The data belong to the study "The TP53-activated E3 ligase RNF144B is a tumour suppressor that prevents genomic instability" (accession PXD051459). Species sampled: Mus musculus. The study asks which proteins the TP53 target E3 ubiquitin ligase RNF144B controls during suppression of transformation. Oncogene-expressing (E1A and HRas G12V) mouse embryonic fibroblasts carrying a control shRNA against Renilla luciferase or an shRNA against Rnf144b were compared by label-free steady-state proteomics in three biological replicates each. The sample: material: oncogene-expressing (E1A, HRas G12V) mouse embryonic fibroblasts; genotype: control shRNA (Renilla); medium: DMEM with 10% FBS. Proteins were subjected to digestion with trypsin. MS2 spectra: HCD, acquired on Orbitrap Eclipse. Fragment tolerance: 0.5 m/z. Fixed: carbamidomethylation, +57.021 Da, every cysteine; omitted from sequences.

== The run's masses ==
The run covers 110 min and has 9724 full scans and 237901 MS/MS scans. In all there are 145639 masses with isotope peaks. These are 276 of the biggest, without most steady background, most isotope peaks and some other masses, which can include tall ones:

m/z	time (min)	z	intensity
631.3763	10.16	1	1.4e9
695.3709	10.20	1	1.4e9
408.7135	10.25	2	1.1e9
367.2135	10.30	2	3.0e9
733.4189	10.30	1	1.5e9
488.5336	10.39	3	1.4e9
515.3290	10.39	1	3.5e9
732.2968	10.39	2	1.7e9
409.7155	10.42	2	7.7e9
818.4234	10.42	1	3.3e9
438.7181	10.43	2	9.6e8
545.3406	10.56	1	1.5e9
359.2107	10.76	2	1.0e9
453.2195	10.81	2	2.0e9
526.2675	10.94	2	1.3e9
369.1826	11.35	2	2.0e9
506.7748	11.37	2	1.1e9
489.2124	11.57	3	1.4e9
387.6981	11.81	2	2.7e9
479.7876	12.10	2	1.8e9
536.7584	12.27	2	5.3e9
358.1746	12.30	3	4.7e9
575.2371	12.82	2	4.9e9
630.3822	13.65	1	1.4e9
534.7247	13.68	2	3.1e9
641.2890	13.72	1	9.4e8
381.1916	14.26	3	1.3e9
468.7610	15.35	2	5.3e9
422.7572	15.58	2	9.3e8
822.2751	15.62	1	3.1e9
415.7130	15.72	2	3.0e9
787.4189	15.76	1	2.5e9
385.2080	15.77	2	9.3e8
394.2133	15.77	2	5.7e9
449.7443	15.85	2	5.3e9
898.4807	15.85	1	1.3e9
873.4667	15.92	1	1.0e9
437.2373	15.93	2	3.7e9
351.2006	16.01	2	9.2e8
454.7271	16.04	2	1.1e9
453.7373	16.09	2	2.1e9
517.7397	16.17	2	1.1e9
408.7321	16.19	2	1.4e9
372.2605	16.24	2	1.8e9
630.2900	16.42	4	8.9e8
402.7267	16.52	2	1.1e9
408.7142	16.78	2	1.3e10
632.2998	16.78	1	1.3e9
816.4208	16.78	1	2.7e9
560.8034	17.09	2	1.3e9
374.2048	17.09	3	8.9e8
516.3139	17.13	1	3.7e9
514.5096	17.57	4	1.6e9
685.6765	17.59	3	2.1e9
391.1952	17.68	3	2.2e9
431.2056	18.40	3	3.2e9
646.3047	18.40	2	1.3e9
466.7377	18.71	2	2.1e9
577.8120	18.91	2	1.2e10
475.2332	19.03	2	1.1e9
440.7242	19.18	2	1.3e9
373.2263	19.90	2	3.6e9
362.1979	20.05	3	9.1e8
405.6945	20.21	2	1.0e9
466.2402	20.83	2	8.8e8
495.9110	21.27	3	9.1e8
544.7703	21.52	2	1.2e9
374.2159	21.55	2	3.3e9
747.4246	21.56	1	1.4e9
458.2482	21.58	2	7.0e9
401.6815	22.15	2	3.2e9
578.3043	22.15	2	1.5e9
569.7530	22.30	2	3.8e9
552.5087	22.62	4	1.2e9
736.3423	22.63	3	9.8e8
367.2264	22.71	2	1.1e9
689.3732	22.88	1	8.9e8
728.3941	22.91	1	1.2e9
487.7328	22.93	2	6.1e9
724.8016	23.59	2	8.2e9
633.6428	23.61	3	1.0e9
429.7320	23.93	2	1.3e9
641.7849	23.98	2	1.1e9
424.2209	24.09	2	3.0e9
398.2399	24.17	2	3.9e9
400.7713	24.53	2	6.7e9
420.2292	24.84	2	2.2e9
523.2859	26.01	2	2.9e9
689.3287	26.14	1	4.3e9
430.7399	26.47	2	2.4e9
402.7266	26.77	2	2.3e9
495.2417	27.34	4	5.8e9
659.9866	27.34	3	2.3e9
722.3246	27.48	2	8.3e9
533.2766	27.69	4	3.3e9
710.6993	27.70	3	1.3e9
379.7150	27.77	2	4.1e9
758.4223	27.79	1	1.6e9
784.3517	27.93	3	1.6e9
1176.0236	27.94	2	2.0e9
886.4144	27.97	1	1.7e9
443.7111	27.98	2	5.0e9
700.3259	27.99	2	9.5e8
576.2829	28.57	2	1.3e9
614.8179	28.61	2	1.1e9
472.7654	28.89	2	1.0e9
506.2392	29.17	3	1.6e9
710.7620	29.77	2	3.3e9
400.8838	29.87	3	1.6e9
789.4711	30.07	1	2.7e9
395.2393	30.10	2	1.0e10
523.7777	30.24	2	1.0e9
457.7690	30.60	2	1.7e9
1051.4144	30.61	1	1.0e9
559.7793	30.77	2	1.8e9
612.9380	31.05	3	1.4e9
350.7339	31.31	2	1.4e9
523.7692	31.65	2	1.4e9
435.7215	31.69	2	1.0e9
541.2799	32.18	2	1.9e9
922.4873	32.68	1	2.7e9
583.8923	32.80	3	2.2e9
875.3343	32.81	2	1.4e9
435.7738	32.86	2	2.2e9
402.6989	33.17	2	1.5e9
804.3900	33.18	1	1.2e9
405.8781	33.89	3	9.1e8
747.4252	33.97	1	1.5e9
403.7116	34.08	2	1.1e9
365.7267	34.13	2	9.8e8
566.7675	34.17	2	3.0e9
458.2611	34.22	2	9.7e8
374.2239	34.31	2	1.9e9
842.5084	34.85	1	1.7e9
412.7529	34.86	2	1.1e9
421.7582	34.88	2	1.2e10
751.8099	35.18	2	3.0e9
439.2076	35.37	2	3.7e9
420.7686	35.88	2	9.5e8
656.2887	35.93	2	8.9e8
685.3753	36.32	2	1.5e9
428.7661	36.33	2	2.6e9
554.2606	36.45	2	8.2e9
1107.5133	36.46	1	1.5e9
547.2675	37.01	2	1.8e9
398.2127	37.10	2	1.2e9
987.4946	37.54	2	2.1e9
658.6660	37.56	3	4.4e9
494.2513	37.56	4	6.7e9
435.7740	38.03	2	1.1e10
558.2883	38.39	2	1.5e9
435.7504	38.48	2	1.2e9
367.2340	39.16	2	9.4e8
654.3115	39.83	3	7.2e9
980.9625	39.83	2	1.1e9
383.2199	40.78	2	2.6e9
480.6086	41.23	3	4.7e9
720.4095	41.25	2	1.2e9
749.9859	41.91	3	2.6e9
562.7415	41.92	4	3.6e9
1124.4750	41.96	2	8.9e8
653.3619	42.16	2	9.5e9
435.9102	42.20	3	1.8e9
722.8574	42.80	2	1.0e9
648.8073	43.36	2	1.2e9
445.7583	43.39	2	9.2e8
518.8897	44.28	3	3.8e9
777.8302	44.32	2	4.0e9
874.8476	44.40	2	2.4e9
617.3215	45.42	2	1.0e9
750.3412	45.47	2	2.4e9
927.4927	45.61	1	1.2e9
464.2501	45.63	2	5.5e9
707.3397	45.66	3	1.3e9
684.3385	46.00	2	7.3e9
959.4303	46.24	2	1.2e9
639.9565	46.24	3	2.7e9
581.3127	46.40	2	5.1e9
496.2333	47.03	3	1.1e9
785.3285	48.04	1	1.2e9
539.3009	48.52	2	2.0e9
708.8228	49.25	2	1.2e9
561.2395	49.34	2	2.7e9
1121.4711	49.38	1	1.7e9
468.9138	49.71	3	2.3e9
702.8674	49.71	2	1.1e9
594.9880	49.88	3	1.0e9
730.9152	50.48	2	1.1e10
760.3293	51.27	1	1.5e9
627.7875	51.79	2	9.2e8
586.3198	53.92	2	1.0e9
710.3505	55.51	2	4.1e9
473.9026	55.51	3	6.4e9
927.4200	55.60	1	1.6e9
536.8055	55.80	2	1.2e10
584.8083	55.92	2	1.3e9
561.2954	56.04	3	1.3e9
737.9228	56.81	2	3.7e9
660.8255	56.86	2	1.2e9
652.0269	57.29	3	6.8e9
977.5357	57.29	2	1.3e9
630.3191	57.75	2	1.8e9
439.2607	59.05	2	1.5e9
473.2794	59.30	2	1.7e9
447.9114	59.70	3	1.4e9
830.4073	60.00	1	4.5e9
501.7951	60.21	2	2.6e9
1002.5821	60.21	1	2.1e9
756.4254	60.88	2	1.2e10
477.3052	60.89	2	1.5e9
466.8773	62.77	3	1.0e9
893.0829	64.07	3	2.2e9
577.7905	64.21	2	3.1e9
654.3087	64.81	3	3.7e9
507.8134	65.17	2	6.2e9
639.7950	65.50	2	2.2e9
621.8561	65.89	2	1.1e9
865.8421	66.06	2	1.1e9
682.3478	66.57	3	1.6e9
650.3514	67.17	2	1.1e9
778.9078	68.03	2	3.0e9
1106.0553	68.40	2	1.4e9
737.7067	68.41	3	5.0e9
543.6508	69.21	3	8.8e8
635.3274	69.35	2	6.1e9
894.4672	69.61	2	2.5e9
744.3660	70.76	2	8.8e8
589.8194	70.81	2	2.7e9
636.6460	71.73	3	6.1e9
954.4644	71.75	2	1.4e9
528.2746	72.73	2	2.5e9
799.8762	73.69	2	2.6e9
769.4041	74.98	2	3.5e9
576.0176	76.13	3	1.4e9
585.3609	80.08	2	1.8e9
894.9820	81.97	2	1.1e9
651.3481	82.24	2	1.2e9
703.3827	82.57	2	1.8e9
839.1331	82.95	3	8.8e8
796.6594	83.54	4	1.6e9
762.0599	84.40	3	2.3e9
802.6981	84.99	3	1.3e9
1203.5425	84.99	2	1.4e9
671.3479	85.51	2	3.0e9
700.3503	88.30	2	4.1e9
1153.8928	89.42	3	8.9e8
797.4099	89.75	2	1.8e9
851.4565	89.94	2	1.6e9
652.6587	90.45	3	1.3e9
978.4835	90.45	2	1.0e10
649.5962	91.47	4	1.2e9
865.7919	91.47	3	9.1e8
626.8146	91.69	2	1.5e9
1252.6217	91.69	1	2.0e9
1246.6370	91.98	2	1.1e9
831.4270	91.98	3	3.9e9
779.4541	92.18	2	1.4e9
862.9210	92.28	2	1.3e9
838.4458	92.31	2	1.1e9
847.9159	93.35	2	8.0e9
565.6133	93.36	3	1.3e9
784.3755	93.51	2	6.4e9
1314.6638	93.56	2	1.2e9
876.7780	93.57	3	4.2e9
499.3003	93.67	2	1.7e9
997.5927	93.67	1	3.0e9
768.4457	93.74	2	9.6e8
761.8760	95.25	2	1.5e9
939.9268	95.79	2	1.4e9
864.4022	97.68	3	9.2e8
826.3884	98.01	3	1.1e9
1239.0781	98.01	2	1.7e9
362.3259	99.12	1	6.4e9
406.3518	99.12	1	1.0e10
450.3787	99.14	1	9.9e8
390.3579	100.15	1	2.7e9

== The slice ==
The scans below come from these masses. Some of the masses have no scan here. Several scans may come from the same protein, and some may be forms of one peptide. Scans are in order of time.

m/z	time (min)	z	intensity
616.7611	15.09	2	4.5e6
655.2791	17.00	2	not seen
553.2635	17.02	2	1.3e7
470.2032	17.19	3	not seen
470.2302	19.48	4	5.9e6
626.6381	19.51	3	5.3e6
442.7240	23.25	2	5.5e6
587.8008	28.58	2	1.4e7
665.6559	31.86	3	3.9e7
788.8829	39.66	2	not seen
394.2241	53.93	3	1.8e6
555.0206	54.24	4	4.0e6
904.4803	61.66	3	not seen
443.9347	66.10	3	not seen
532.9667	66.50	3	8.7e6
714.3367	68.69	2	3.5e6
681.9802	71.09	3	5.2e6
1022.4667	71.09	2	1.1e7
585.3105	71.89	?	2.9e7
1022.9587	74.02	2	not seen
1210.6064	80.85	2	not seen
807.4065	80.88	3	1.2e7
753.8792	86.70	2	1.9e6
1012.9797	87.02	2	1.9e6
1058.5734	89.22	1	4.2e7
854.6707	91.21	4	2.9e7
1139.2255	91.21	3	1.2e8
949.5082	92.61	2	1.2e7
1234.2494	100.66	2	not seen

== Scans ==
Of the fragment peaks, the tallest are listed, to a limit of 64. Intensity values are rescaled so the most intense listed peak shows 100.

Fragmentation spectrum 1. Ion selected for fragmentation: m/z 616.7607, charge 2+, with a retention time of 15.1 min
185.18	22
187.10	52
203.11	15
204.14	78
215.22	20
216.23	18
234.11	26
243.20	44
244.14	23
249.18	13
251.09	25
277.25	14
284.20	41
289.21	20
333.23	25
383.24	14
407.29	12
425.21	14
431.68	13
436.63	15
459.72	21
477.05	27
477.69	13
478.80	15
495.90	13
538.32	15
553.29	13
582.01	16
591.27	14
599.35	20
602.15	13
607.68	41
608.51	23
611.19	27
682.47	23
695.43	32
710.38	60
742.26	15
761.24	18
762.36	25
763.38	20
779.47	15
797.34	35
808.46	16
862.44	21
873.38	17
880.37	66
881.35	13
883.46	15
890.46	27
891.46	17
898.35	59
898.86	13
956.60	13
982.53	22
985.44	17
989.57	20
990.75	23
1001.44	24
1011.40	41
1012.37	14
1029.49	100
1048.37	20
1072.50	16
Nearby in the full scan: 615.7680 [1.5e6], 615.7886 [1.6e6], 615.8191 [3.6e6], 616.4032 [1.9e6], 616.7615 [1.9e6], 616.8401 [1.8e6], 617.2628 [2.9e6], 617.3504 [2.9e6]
Annotated peaks:
204.14: y2
873.38: y8
289.21: b3
611.19: b6
710.38: b7
797.34: b8
898.35: b9
1029.49: b10
187.10: y2-NH3
880.37: b9-H2O
1011.40: b10-H2O
607.68: prec-H2O++
1012.37: b10-H2O 13C
Proposed sequence: GACANHVSTMAN [99%]
From: Drebrin-like protein (Dbnl, Q62418)

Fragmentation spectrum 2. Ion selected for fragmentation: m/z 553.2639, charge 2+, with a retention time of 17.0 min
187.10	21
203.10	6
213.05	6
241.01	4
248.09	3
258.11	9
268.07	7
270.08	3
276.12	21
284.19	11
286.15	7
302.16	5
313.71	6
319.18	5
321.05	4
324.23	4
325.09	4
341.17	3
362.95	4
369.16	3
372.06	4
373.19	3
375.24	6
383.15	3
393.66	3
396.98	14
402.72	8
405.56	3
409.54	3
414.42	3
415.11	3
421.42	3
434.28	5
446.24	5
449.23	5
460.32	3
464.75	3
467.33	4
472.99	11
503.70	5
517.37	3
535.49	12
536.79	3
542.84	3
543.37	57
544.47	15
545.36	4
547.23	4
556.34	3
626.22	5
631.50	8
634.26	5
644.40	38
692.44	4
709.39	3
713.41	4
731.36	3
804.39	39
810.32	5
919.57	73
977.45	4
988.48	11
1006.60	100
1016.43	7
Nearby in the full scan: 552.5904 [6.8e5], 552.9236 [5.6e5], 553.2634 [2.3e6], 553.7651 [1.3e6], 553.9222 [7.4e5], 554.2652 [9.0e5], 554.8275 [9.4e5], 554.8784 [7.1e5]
Annotated peaks:
276.12: y2
375.24: y3
446.24: y4
543.37: y5
644.40: y6
804.39: y7
402.72: y7++
919.57: y8
1006.60: y9
503.70: y9++
187.10: b2
302.16: b3
731.36: b7
258.11: y2-H2O
988.48: y9-H2O
284.19: b3-H2O
434.28: a4
Proposed sequence: VSDCTPAVEK [99%]
From: Golgi reassembly-stacking protein 2 (Gorasp2, Q99JX3)

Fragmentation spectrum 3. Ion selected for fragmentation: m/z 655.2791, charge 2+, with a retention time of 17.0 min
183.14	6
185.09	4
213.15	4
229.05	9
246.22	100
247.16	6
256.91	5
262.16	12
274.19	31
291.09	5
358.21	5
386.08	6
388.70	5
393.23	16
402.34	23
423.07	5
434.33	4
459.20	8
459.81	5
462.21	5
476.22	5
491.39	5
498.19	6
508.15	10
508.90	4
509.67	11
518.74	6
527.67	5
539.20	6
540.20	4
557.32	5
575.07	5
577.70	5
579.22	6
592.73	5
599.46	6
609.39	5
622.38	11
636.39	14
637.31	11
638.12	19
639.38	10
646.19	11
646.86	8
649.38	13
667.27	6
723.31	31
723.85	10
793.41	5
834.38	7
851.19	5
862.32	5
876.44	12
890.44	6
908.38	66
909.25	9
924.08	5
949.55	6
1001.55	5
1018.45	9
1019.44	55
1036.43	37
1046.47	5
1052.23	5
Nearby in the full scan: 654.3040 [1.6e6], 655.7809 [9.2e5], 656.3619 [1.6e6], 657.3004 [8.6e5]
Annotated peaks:
262.16: y2
393.23: y3
508.15: y4
579.22: y5
636.39: y6
723.31: y7
908.38: y9
1036.43: y10
518.74: y10++
274.19: b2
402.34: b3
459.20: b4
834.38: y8-NH3
890.44: y9-H2O
1018.45: y10-H2O
1019.44: y10-NH3
246.22: a2
646.19: prec-H2O++
909.25: y9 13C
Proposed sequence: CLQGQSGADMDK [99%]
From: SH3 domain-binding protein 1 (Sh3bp1, P55194)

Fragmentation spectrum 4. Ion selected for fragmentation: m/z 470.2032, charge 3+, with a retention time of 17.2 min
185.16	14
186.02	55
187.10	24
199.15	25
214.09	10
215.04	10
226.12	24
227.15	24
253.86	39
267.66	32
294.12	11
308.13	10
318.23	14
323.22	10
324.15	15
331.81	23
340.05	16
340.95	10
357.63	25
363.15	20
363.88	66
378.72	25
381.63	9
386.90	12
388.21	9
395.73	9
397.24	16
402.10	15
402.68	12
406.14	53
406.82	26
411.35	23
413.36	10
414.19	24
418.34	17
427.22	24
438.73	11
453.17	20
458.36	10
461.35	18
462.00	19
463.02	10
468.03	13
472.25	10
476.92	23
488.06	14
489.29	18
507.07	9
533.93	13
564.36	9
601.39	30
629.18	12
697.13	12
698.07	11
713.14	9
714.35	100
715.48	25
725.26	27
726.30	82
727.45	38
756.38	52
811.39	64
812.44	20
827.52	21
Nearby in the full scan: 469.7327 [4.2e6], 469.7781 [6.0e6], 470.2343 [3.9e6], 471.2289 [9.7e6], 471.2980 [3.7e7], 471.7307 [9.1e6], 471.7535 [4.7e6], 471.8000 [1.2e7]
Annotated peaks:
294.12: y2
507.07: y8++
397.24: b4
199.15: b4++
267.66: b5++
411.35: b8++
476.92: b9++
Proposed sequence: HDGSHEGTMYFK [90%]
From: Tubulin-specific chaperone E (Tbce, Q8CIV8)

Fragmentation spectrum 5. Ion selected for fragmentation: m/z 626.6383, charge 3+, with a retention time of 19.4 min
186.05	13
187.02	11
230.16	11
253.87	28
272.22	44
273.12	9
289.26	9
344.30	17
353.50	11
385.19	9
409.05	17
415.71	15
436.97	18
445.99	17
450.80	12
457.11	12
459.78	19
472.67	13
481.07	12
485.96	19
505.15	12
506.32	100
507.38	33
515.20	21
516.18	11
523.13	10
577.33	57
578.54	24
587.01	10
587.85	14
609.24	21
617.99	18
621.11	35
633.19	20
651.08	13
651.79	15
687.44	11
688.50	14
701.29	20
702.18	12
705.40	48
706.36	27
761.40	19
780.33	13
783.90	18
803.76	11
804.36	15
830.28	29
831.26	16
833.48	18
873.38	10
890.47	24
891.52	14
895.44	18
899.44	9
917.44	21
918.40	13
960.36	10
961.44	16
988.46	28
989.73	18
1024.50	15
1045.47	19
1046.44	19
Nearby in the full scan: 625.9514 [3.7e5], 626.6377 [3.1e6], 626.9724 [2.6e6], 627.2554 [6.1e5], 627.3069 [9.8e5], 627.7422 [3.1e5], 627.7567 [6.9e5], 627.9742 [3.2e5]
Annotated peaks:
272.22: y2
506.32: y4
577.33: y5
289.26: y5++
705.40: y6
833.48: y7
890.47: y8
445.99: y8++
961.44: y9
515.20: b4
701.29: b5
415.71: b6++
917.44: b7
988.46: b8
1045.47: b9
651.79: b11++
804.36: b14++
899.44: b7-H2O
230.16: a2
507.38: y4 13C
706.36: y6 13C
891.52: y8 13C
918.40: b7 13C
Proposed sequence: TRQEWESAGQQAPHPR [99%]
From: Drebrin-like protein (Dbnl, Q62418)

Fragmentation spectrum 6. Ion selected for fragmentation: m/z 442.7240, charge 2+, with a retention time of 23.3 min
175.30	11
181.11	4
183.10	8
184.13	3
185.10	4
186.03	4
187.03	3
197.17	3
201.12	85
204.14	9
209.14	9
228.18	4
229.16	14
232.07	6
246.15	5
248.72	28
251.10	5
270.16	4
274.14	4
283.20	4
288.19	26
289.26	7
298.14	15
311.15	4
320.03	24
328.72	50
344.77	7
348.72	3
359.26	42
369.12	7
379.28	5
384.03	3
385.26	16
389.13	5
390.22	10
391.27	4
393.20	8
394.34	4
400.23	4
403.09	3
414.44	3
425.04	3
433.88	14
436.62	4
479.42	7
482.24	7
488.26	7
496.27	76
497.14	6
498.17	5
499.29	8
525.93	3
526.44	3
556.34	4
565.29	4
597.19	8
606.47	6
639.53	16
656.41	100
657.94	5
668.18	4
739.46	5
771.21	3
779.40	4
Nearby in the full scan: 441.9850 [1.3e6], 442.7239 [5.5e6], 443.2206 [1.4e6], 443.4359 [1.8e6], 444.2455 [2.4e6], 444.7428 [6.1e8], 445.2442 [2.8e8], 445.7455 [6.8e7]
Annotated peaks:
175.30: y1
288.19: y2
359.26: y3
496.27: y4
248.72: y4++
656.41: y5
328.72: y5++
385.26: y6++
229.16: b2
389.13: b3
597.19: b5
270.16: y2-H2O
201.12: a2
433.88: prec-H2O++
497.14: y4 13C
Proposed sequence: DLCHALR [99%]
From: Elongation factor 1-beta (Eef1b, O70251)

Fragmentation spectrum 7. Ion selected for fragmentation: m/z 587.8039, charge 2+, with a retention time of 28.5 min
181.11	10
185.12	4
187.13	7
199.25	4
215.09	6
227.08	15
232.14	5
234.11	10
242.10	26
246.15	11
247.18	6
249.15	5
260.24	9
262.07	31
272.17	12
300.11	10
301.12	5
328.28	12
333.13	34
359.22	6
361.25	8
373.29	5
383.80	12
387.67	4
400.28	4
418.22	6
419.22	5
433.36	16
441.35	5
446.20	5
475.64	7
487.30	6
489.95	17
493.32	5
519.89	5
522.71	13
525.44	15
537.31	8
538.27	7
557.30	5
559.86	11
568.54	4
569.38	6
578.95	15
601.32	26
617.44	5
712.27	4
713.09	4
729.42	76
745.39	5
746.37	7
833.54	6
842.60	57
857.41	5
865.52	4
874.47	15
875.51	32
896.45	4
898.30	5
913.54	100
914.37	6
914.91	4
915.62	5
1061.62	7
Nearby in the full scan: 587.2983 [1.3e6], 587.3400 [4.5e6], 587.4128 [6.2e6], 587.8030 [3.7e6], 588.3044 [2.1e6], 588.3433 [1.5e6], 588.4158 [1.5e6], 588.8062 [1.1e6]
Annotated peaks:
246.15: y2
359.22: y3
487.30: y4
601.32: y5
729.42: y6
842.60: y7
913.54: y8
537.31: y9++
262.07: b2
333.13: b3
446.20: b4
896.45: y8-NH3
557.30: b5-NH3
234.11: a2
418.22: a4
578.95: prec-H2O++
914.37: y8 13C
Proposed sequence: TCAIQNQLAR [99%]
From: SH3 domain-binding protein 1 (Sh3bp1, P55194)

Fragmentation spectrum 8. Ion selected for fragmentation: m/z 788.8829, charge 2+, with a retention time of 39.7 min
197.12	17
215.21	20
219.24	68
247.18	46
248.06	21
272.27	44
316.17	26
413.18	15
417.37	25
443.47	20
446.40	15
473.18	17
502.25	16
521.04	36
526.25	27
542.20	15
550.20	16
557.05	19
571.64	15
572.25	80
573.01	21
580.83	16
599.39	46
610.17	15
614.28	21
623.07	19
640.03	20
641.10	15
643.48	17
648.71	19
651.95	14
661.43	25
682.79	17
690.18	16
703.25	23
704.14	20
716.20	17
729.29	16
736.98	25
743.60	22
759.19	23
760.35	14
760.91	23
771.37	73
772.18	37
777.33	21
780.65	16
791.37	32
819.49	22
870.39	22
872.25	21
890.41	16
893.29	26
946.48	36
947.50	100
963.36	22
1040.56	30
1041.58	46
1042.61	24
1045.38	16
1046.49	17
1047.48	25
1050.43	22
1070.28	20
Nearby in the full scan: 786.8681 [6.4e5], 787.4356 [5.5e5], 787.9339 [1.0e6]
Annotated peaks:
272.27: y2
703.25: y7
946.48: y10
1045.38: y11
572.25: y12++
247.18: b2
542.20: y5-NH3
316.17: b3-H2O
417.37: b4-H2O
219.24: a2
Proposed sequence: FVSTPVGADGSSAEPR [90%]
From: Rho GTPase-activating protein 27 (Arhgap27, A2AB59)

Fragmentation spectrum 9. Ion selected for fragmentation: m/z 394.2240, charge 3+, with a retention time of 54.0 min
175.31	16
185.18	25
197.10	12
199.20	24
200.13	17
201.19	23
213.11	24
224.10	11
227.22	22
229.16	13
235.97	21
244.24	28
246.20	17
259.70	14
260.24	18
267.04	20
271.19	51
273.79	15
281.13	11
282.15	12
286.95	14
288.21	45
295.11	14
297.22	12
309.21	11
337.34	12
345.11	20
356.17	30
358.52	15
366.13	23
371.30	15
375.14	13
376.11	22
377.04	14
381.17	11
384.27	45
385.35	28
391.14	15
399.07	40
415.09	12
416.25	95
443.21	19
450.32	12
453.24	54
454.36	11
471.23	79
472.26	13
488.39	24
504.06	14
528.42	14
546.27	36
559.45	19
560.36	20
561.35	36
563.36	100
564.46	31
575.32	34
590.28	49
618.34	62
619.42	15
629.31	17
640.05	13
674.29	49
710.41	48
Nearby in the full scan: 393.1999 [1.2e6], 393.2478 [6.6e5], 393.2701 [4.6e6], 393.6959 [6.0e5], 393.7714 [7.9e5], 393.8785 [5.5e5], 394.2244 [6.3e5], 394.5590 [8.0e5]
Annotated peaks:
288.21: y2
416.25: y3
563.36: y4
282.15: y4++
710.41: y5
399.07: y6++
271.19: b2
384.27: b3
471.23: b4
618.34: b5
356.17: y5++ or a3
472.26: b4 13C
564.46: y4 13C
619.42: b5 13C
Proposed sequence: RNLSFFQLR [99%]
From: Inhibitor of nuclear factor kappa-B kinase subunit beta (Ikbkb, O88351)

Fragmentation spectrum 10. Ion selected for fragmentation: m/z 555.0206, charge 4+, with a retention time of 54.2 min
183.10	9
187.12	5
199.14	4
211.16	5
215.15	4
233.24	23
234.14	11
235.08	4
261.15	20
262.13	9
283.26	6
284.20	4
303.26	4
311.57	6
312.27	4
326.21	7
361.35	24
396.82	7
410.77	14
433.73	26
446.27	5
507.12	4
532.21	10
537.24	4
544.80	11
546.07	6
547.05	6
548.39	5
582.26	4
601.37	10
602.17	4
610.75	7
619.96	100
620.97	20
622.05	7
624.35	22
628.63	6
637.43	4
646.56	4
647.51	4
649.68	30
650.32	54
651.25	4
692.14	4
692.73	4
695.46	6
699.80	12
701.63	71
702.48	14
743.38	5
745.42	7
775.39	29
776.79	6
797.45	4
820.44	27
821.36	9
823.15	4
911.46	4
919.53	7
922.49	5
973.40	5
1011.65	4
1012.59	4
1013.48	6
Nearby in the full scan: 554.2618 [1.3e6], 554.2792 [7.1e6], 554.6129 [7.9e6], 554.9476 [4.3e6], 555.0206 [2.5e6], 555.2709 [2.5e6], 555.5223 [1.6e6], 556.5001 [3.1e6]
Annotated peaks:
743.38: y6
544.80: y9++
601.37: y10++
433.73: y11+++
699.80: y12++
797.45: y14++
532.21: y14+++
624.35: b6
361.35: b7++
820.44: b8
410.77: b8++
919.53: b9
821.36: b8 13C
Proposed sequence: GSQHDVPVVPLDMVDHQTDK [99%]
From: Caspase-6 (Casp6, O08738)

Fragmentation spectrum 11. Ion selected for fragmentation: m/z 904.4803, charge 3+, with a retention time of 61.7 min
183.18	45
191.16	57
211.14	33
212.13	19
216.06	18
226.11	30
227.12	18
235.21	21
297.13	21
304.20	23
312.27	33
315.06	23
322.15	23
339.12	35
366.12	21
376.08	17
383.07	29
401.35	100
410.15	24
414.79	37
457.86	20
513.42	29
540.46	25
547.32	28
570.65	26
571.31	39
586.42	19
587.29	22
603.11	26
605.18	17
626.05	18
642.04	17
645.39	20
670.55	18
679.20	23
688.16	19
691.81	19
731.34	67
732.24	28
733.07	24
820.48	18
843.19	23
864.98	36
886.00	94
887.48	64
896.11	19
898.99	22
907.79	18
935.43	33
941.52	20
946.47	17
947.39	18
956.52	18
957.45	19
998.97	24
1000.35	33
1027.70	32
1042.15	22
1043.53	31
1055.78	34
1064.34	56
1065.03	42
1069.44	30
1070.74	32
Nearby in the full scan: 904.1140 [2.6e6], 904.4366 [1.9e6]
Annotated peaks:
191.16: y2
304.20: y3
401.35: y4
540.46: y10++
322.15: b3
731.34: b7
366.12: b7++
414.79: b8++
941.52: b9
1069.44: b10
935.43: b18++
998.97: b19++
1027.70: b20++
843.19: y8 or y24+++
Proposed sequence: SPHPAIQPLQAPQPAVHVQGQEPLTA [99%]
From: Polyadenylate-binding protein (Pabpc4, Q6PHQ9)

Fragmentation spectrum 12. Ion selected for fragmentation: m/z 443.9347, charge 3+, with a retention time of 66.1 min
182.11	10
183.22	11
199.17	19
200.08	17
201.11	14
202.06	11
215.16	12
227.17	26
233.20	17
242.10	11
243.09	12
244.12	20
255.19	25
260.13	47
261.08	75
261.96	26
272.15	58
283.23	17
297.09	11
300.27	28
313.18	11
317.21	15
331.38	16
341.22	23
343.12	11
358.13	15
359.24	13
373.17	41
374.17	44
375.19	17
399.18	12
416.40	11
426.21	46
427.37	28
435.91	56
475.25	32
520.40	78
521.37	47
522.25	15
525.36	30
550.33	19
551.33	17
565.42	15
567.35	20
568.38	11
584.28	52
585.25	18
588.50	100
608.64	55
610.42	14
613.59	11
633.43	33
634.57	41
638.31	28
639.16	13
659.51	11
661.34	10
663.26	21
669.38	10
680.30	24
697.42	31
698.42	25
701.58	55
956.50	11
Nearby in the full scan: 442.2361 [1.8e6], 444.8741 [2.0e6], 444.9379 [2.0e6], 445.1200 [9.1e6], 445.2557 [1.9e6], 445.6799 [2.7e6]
Annotated peaks:
260.13: y2
373.17: y3
520.40: y4
633.43: y5
317.21: y5++
374.17: y6++
608.64: y10++
358.13: b3
584.28: b5
697.42: b6
242.10: y2-H2O
585.25: b5 13C
Proposed sequence: NSRPEIIFLLK [99%]
From: Sister chromatid cohesion protein DCC1 (DSCC1, Q14AI0)

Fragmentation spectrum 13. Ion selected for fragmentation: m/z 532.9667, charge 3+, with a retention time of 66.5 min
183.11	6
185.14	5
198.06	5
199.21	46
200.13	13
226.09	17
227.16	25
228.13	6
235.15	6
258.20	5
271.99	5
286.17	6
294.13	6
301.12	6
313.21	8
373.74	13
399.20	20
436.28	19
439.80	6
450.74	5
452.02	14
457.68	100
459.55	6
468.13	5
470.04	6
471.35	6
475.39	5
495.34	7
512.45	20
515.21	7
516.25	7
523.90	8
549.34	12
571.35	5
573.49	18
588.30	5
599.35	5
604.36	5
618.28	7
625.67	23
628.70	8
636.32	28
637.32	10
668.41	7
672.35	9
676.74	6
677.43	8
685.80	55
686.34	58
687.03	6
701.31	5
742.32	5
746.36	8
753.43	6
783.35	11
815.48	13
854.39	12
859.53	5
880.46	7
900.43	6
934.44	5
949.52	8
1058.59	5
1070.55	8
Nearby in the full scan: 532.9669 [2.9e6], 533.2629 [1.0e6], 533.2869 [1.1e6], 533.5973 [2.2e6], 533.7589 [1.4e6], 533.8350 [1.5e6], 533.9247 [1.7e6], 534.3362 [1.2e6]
Annotated peaks:
399.20: y3
512.45: y4
753.43: y6
900.43: y7
450.74: y7++
1058.59: y9
573.49: y10++
686.34: y12++
457.68: y12+++
742.32: y13++
227.16: b2
294.13: y2-H2O
199.21: a2
Proposed sequence: LLPQSSAFQLLSHR [99%]
From: Protein VAC14 homolog (Vac14, Q80WQ2)

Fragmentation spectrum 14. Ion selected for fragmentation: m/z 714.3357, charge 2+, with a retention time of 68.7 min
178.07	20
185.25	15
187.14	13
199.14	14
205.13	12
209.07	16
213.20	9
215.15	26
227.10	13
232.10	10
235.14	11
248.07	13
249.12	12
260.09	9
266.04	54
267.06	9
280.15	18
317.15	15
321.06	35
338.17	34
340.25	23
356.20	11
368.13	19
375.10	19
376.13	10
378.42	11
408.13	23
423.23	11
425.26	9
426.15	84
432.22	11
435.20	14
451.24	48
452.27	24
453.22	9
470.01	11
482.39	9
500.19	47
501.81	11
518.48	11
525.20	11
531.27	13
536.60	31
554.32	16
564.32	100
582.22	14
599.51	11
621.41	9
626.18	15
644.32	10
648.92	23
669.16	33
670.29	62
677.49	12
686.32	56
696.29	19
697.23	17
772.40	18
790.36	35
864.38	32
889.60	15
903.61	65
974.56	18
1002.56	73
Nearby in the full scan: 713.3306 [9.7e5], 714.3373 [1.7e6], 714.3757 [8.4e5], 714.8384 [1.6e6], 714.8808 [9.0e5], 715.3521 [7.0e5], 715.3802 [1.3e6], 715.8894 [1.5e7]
Annotated peaks:
266.04: y2
426.15: y3
525.20: y4
864.38: y7
209.07: b2
338.17: b3
451.24: b4
564.32: b5
790.36: b7
903.61: b8
1002.56: b9
248.07: y2-H2O
408.13: y3-H2O
772.40: b7-H2O
423.23: a4
974.56: a9
Proposed sequence: AHEILPELVCCS [99%]
From: T-complex protein 1 subunit theta (Cct8, P42932)

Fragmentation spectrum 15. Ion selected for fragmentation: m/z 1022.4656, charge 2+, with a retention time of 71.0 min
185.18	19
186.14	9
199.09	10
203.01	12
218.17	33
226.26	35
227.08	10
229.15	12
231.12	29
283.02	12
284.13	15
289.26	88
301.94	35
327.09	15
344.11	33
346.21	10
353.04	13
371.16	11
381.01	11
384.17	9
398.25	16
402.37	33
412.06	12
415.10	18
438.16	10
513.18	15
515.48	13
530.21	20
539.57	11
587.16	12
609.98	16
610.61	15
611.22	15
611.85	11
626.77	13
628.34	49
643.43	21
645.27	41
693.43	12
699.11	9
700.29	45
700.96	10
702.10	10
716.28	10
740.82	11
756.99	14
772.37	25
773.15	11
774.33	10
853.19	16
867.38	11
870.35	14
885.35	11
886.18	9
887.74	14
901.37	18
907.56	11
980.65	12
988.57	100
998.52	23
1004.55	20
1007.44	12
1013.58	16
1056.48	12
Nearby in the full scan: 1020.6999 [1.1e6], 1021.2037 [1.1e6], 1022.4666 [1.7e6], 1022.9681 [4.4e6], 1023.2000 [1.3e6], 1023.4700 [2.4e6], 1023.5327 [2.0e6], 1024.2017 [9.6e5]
Annotated peaks:
218.17: y2
289.26: y3
402.37: y4
515.48: y5
643.43: y6
772.37: y7
901.37: y8
988.57: y9
700.29: y12++
907.56: y16++
231.12: b2
301.94: b3
530.21: b5
645.27: b6
870.35: b8
1056.48: b9
284.13: b3-H2O
398.25: b4-H2O
513.18: b5-NH3
203.01: a2
1013.58: prec-H2O++
Proposed sequence: DDANNDPQWSEEQLIAAK [99%]
From: Bifunctional phosphoribosylaminoimidazole carboxylase/phosphoribosylaminoimidazole succinocarboxamide synthetase (Paics, Q9DCL9)

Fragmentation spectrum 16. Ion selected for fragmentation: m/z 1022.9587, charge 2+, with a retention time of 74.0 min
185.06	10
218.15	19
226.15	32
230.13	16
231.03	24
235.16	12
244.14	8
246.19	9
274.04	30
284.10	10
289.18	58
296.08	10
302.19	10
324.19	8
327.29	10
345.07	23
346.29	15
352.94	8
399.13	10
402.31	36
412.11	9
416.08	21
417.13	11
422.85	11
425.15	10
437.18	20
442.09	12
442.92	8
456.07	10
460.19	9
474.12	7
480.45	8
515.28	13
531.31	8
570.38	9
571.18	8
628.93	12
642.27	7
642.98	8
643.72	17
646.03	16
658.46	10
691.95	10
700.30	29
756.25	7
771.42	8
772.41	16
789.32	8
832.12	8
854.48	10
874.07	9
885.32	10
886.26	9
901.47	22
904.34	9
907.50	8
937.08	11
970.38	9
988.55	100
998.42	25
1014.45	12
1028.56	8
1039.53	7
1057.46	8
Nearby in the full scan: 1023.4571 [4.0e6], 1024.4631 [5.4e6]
Against scan 15, this peptide measures about 0.99 Da heavier. Recurring here: scan 15's y2, y3, y4, y5, y7, y8, y9 and y12++.
Annotated peaks:
218.15: y2
289.18: y3
402.31: y4
515.28: y5
772.41: y7
901.47: y8
988.55: y9
700.30: y12++
231.03: b2
302.19: b3
416.08: b4
531.31: b5
646.03: b6
1057.46: b9
284.10: b3-H2O
399.13: b4-NH3
1039.53: b9-H2O
274.04: a3
Proposed sequence: DDANN(deam)DPQWSEEQLIAAK [50%]; alternatively DDAN(deam)NDPQWSEEQLIAAK [45%]
The doubt is over which residue is modified.
From: Bifunctional phosphoribosylaminoimidazole carboxylase/phosphoribosylaminoimidazole succinocarboxamide synthetase (Paics, Q9DCL9)

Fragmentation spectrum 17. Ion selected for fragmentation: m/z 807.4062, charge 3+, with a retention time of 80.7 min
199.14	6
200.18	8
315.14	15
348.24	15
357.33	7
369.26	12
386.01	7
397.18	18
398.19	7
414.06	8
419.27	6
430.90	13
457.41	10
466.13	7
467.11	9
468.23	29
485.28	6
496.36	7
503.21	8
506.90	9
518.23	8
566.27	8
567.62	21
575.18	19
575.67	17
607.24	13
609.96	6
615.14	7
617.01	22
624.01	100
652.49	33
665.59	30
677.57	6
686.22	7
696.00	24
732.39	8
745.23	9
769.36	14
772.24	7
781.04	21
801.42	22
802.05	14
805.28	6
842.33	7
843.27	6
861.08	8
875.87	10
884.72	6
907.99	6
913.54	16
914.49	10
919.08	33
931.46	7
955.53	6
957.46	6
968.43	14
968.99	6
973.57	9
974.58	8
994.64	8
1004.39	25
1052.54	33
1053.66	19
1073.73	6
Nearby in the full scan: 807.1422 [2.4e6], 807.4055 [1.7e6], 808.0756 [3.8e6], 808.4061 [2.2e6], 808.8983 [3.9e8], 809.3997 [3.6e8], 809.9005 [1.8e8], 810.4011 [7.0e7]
Annotated peaks:
496.36: y4
769.36: y6
955.53: y8
1052.54: y9
624.01: y11++
652.49: y12++
696.00: y13++
745.23: y14++
781.04: y15++
919.08: y17++
968.43: y18++
1004.39: y19++
200.18: b2
315.14: b3
414.06: b4
485.28: b5
430.90: b8++
931.46: b9
397.18: b4-NH3
467.11: b5-H2O
468.23: b5-NH3
566.27: b6-H2O
842.33: b8-H2O
913.54: b9-H2O
801.42: prec-H2O+++
398.19: b4-NH3 13C
914.49: b9-H2O 13C
Proposed sequence: QADVAVFEAVSGPPPADLCHALR [99%]
From: Elongation factor 1-beta (Eef1b, O70251)

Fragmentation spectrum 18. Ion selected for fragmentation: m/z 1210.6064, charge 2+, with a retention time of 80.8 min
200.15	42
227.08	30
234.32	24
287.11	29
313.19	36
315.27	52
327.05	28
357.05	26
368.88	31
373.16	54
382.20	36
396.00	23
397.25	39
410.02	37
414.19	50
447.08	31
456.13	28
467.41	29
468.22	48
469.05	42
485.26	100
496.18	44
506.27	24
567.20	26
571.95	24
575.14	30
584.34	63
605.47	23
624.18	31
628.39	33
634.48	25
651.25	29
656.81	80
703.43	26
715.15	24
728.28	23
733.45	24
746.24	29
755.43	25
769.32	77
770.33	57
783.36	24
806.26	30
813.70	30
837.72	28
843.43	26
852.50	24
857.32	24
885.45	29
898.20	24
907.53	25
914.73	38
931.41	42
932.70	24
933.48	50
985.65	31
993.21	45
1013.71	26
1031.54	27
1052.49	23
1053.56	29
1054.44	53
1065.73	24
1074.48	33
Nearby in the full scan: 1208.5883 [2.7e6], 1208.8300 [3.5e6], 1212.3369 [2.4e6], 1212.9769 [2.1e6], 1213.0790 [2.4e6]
The same neutral mass as scan 17, in a different charge state and at about the same time. Recurring here: that scan's b3, b4, b5, b9, y4, y6, y9 and y11++.
Annotated peaks:
496.18: y4
769.32: y6
1052.49: y9
624.18: y11++
1053.56: y20++
200.15: b2
315.27: b3
414.19: b4
485.26: b5
584.34: b6
931.41: b9
397.25: b4-NH3
467.41: b5-H2O
468.22: b5-NH3
567.20: b6-NH3
843.43: b8-NH3
1013.71: b10-NH3
287.11: a3
703.43: a7
Proposed sequence: QADVAVFEAVSGPPPADLCHALR [99%]
From: Elongation factor 1-beta (Eef1b, O70251)

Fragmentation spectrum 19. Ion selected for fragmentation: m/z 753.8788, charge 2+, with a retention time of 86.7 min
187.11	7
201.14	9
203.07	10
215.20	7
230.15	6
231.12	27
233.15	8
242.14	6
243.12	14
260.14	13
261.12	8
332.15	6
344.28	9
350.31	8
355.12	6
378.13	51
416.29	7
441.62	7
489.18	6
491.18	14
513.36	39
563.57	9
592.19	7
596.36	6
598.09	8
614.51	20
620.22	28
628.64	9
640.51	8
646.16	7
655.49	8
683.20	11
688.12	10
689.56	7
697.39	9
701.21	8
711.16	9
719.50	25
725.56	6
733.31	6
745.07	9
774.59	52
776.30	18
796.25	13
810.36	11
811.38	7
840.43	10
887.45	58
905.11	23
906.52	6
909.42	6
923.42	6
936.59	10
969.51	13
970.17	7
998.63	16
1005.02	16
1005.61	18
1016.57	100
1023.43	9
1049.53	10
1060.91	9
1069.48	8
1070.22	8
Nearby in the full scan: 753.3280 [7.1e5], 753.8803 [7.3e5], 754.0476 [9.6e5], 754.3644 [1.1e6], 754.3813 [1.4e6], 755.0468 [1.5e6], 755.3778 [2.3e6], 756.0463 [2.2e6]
Annotated peaks:
260.14: y2
416.29: y4
513.36: y5
614.51: y6
774.59: y7
887.45: y8
1016.57: y9
231.12: b2
378.13: b3
491.18: b4
620.22: b5
733.31: b6
242.14: y2-H2O
243.12: y2-NH3
596.36: y6-H2O
998.63: y9-H2O
203.07: a2
350.31: a3
592.19: a5
745.07: prec-H2O++
Proposed sequence: DDFIELCTPGVIK [99%]
From: Glucocorticoid receptor (Nr3c1, P06537)

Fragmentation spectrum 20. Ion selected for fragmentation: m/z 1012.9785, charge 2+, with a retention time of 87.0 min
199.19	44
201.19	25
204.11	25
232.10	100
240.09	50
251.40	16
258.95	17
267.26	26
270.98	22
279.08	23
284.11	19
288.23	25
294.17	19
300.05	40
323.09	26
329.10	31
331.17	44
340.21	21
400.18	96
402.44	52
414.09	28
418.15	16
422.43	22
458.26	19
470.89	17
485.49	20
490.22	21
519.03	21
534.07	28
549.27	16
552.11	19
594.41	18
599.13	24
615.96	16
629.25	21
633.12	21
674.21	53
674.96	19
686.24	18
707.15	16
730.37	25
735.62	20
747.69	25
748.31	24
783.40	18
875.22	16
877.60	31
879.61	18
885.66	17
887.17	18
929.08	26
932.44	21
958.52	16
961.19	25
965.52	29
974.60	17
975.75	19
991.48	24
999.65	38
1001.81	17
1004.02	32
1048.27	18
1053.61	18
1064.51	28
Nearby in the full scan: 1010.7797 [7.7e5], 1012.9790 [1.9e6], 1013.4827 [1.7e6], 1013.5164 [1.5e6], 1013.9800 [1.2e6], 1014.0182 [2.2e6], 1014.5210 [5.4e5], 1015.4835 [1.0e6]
Annotated peaks:
288.23: y2
402.44: y3
730.37: y6
877.60: y7
991.48: y8
674.21: y12++
232.10: b2
331.17: b3
418.15: b4
400.18: b4-H2O
204.11: a2
1004.02: prec-H2O++
Proposed sequence: ACVSIFPDSGNFNVDNIR [99%]
From: T-complex protein 1 subunit theta (Cct8, P42932)

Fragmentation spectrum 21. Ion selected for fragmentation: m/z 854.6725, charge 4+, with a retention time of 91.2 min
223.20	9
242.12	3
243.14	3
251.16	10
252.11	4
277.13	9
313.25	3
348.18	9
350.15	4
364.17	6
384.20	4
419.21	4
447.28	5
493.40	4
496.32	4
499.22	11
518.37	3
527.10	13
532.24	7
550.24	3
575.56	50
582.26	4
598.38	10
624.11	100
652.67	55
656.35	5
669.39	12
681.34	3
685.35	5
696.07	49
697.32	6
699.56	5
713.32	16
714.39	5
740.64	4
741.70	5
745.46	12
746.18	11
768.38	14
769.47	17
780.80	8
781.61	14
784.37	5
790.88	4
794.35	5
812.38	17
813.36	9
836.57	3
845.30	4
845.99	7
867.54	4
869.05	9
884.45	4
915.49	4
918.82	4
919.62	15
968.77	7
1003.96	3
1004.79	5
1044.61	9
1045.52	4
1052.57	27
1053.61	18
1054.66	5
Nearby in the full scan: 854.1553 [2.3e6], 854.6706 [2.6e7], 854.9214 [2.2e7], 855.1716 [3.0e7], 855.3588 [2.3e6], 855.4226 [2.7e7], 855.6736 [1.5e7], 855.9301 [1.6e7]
Relative to scan 18, the neutral mass is about 995.46 Da heavier. Recurring here: that scan's y4, y6, y9 and y11++.
Annotated peaks:
496.32: y4
656.35: y5
769.47: y6
884.45: y7
1052.57: y9
575.56: y10++
624.11: y11++
652.67: y12++
696.07: y13++
745.46: y14++
968.77: y18++
869.05: y25+++
251.16: b2
364.17: b3
493.40: b4
550.24: b5
713.32: b6
812.38: b7
598.38: b11++
1044.61: y20-H2O++
532.24: b5-H2O
223.20: a2
685.35: a6
784.37: a7
714.39: b6 13C
813.36: b7 13C
Proposed sequence: SYIEGYVPSQADVAVFEAVSGPPPADLCHALR [99%]
From: Elongation factor 1-beta (Eef1b, O70251)

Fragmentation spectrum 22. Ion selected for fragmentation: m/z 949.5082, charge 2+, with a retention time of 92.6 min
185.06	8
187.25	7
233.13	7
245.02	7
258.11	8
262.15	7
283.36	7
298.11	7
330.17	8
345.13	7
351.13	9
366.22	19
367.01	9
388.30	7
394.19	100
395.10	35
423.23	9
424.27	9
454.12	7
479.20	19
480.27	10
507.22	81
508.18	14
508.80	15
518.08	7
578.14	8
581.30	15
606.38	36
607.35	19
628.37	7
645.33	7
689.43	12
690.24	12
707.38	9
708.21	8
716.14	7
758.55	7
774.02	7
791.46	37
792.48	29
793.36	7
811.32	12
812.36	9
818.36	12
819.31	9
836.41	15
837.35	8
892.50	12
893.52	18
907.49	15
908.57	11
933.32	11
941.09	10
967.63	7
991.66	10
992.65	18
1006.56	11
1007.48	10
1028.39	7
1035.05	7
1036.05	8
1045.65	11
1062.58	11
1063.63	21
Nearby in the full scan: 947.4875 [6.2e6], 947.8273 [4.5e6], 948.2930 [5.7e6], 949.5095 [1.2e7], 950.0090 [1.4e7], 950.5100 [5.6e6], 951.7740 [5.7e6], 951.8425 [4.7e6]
Annotated peaks: no assignments
Proposed sequence: unassigned

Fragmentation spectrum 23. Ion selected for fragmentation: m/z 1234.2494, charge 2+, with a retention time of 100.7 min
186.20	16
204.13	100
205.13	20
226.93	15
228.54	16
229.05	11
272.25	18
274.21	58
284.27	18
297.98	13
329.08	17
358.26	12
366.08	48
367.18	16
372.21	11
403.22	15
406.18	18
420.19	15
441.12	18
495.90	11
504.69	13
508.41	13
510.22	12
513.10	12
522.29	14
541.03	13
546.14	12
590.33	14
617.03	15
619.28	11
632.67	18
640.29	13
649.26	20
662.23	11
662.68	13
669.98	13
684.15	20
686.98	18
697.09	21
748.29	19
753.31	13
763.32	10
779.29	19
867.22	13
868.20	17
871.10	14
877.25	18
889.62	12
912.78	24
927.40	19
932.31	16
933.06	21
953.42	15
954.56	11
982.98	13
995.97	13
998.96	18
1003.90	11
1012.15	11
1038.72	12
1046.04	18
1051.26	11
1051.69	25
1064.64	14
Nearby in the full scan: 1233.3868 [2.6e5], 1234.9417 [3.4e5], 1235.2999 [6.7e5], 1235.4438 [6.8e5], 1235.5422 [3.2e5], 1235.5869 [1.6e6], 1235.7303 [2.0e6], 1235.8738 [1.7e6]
Annotated peaks: no assignments
Proposed sequence: unassigned

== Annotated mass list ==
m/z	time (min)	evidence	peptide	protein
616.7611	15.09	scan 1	GACANHVSTMAN	Dbnl
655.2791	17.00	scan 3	CLQGQSGADMDK	Sh3bp1
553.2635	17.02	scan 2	VSDCTPAVEK	Gorasp2
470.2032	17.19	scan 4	HDGSHEGTMYFK	Tbce
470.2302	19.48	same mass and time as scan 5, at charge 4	TRQEWESAGQQAPHPR	Dbnl
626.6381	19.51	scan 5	TRQEWESAGQQAPHPR	Dbnl
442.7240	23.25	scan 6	DLCHALR	Eef1b
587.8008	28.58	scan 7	TCAIQNQLAR	Sh3bp1
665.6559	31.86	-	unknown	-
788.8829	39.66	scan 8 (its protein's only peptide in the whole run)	FVSTPVGADGSSAEPR	Arhgap27 (rests on one peptide)
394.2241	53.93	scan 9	RNLSFFQLR	Ikbkb
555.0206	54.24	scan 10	GSQHDVPVVPLDMVDHQTDK	Casp6
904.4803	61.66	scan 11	SPHPAIQPLQAPQPAVHVQGQEPLTA	Pabpc4
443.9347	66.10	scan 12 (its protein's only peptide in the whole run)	NSRPEIIFLLK	DSCC1 (rests on one peptide)
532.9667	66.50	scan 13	LLPQSSAFQLLSHR	Vac14
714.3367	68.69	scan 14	AHEILPELVCCS	Cct8
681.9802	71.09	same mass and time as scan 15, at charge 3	DDANNDPQWSEEQLIAAK	Paics
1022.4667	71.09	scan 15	DDANNDPQWSEEQLIAAK	Paics
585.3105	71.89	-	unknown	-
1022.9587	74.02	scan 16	DDANN(deam)DPQWSEEQLIAAK (site uncertain)	Paics
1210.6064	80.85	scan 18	QADVAVFEAVSGPPPADLCHALR	Eef1b
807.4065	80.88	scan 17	QADVAVFEAVSGPPPADLCHALR	Eef1b
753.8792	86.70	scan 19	DDFIELCTPGVIK	Nr3c1
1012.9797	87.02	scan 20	ACVSIFPDSGNFNVDNIR	Cct8
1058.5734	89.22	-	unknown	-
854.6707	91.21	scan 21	SYIEGYVPSQADVAVFEAVSGPPPADLCHALR	Eef1b
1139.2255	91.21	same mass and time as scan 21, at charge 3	SYIEGYVPSQADVAVFEAVSGPPPADLCHALR	Eef1b
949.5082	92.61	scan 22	unknown	-
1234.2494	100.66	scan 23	unknown	-

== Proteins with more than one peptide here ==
- Scans 1 and 5: 2 peptides of Drebrin-like protein (Dbnl, Q62418). These scans cover residues 95-106 and 251-266 of its 436 residues.
- Scans 3 and 7: 2 peptides of SH3 domain-binding protein 1 (Sh3bp1, P55194). These scans cover residues 56-67 and 101-110 of its 680 residues.
- Scans 6, 17, 18 and 21: 3 peptides of Elongation factor 1-beta (Eef1b, O70251). These scans cover residues 23-54 of its 225 residues.
- Scans 14 and 20: 2 peptides of T-complex protein 1 subunit theta (Cct8, P42932). These scans cover residues 139-150 and 186-203 of its 548 residues.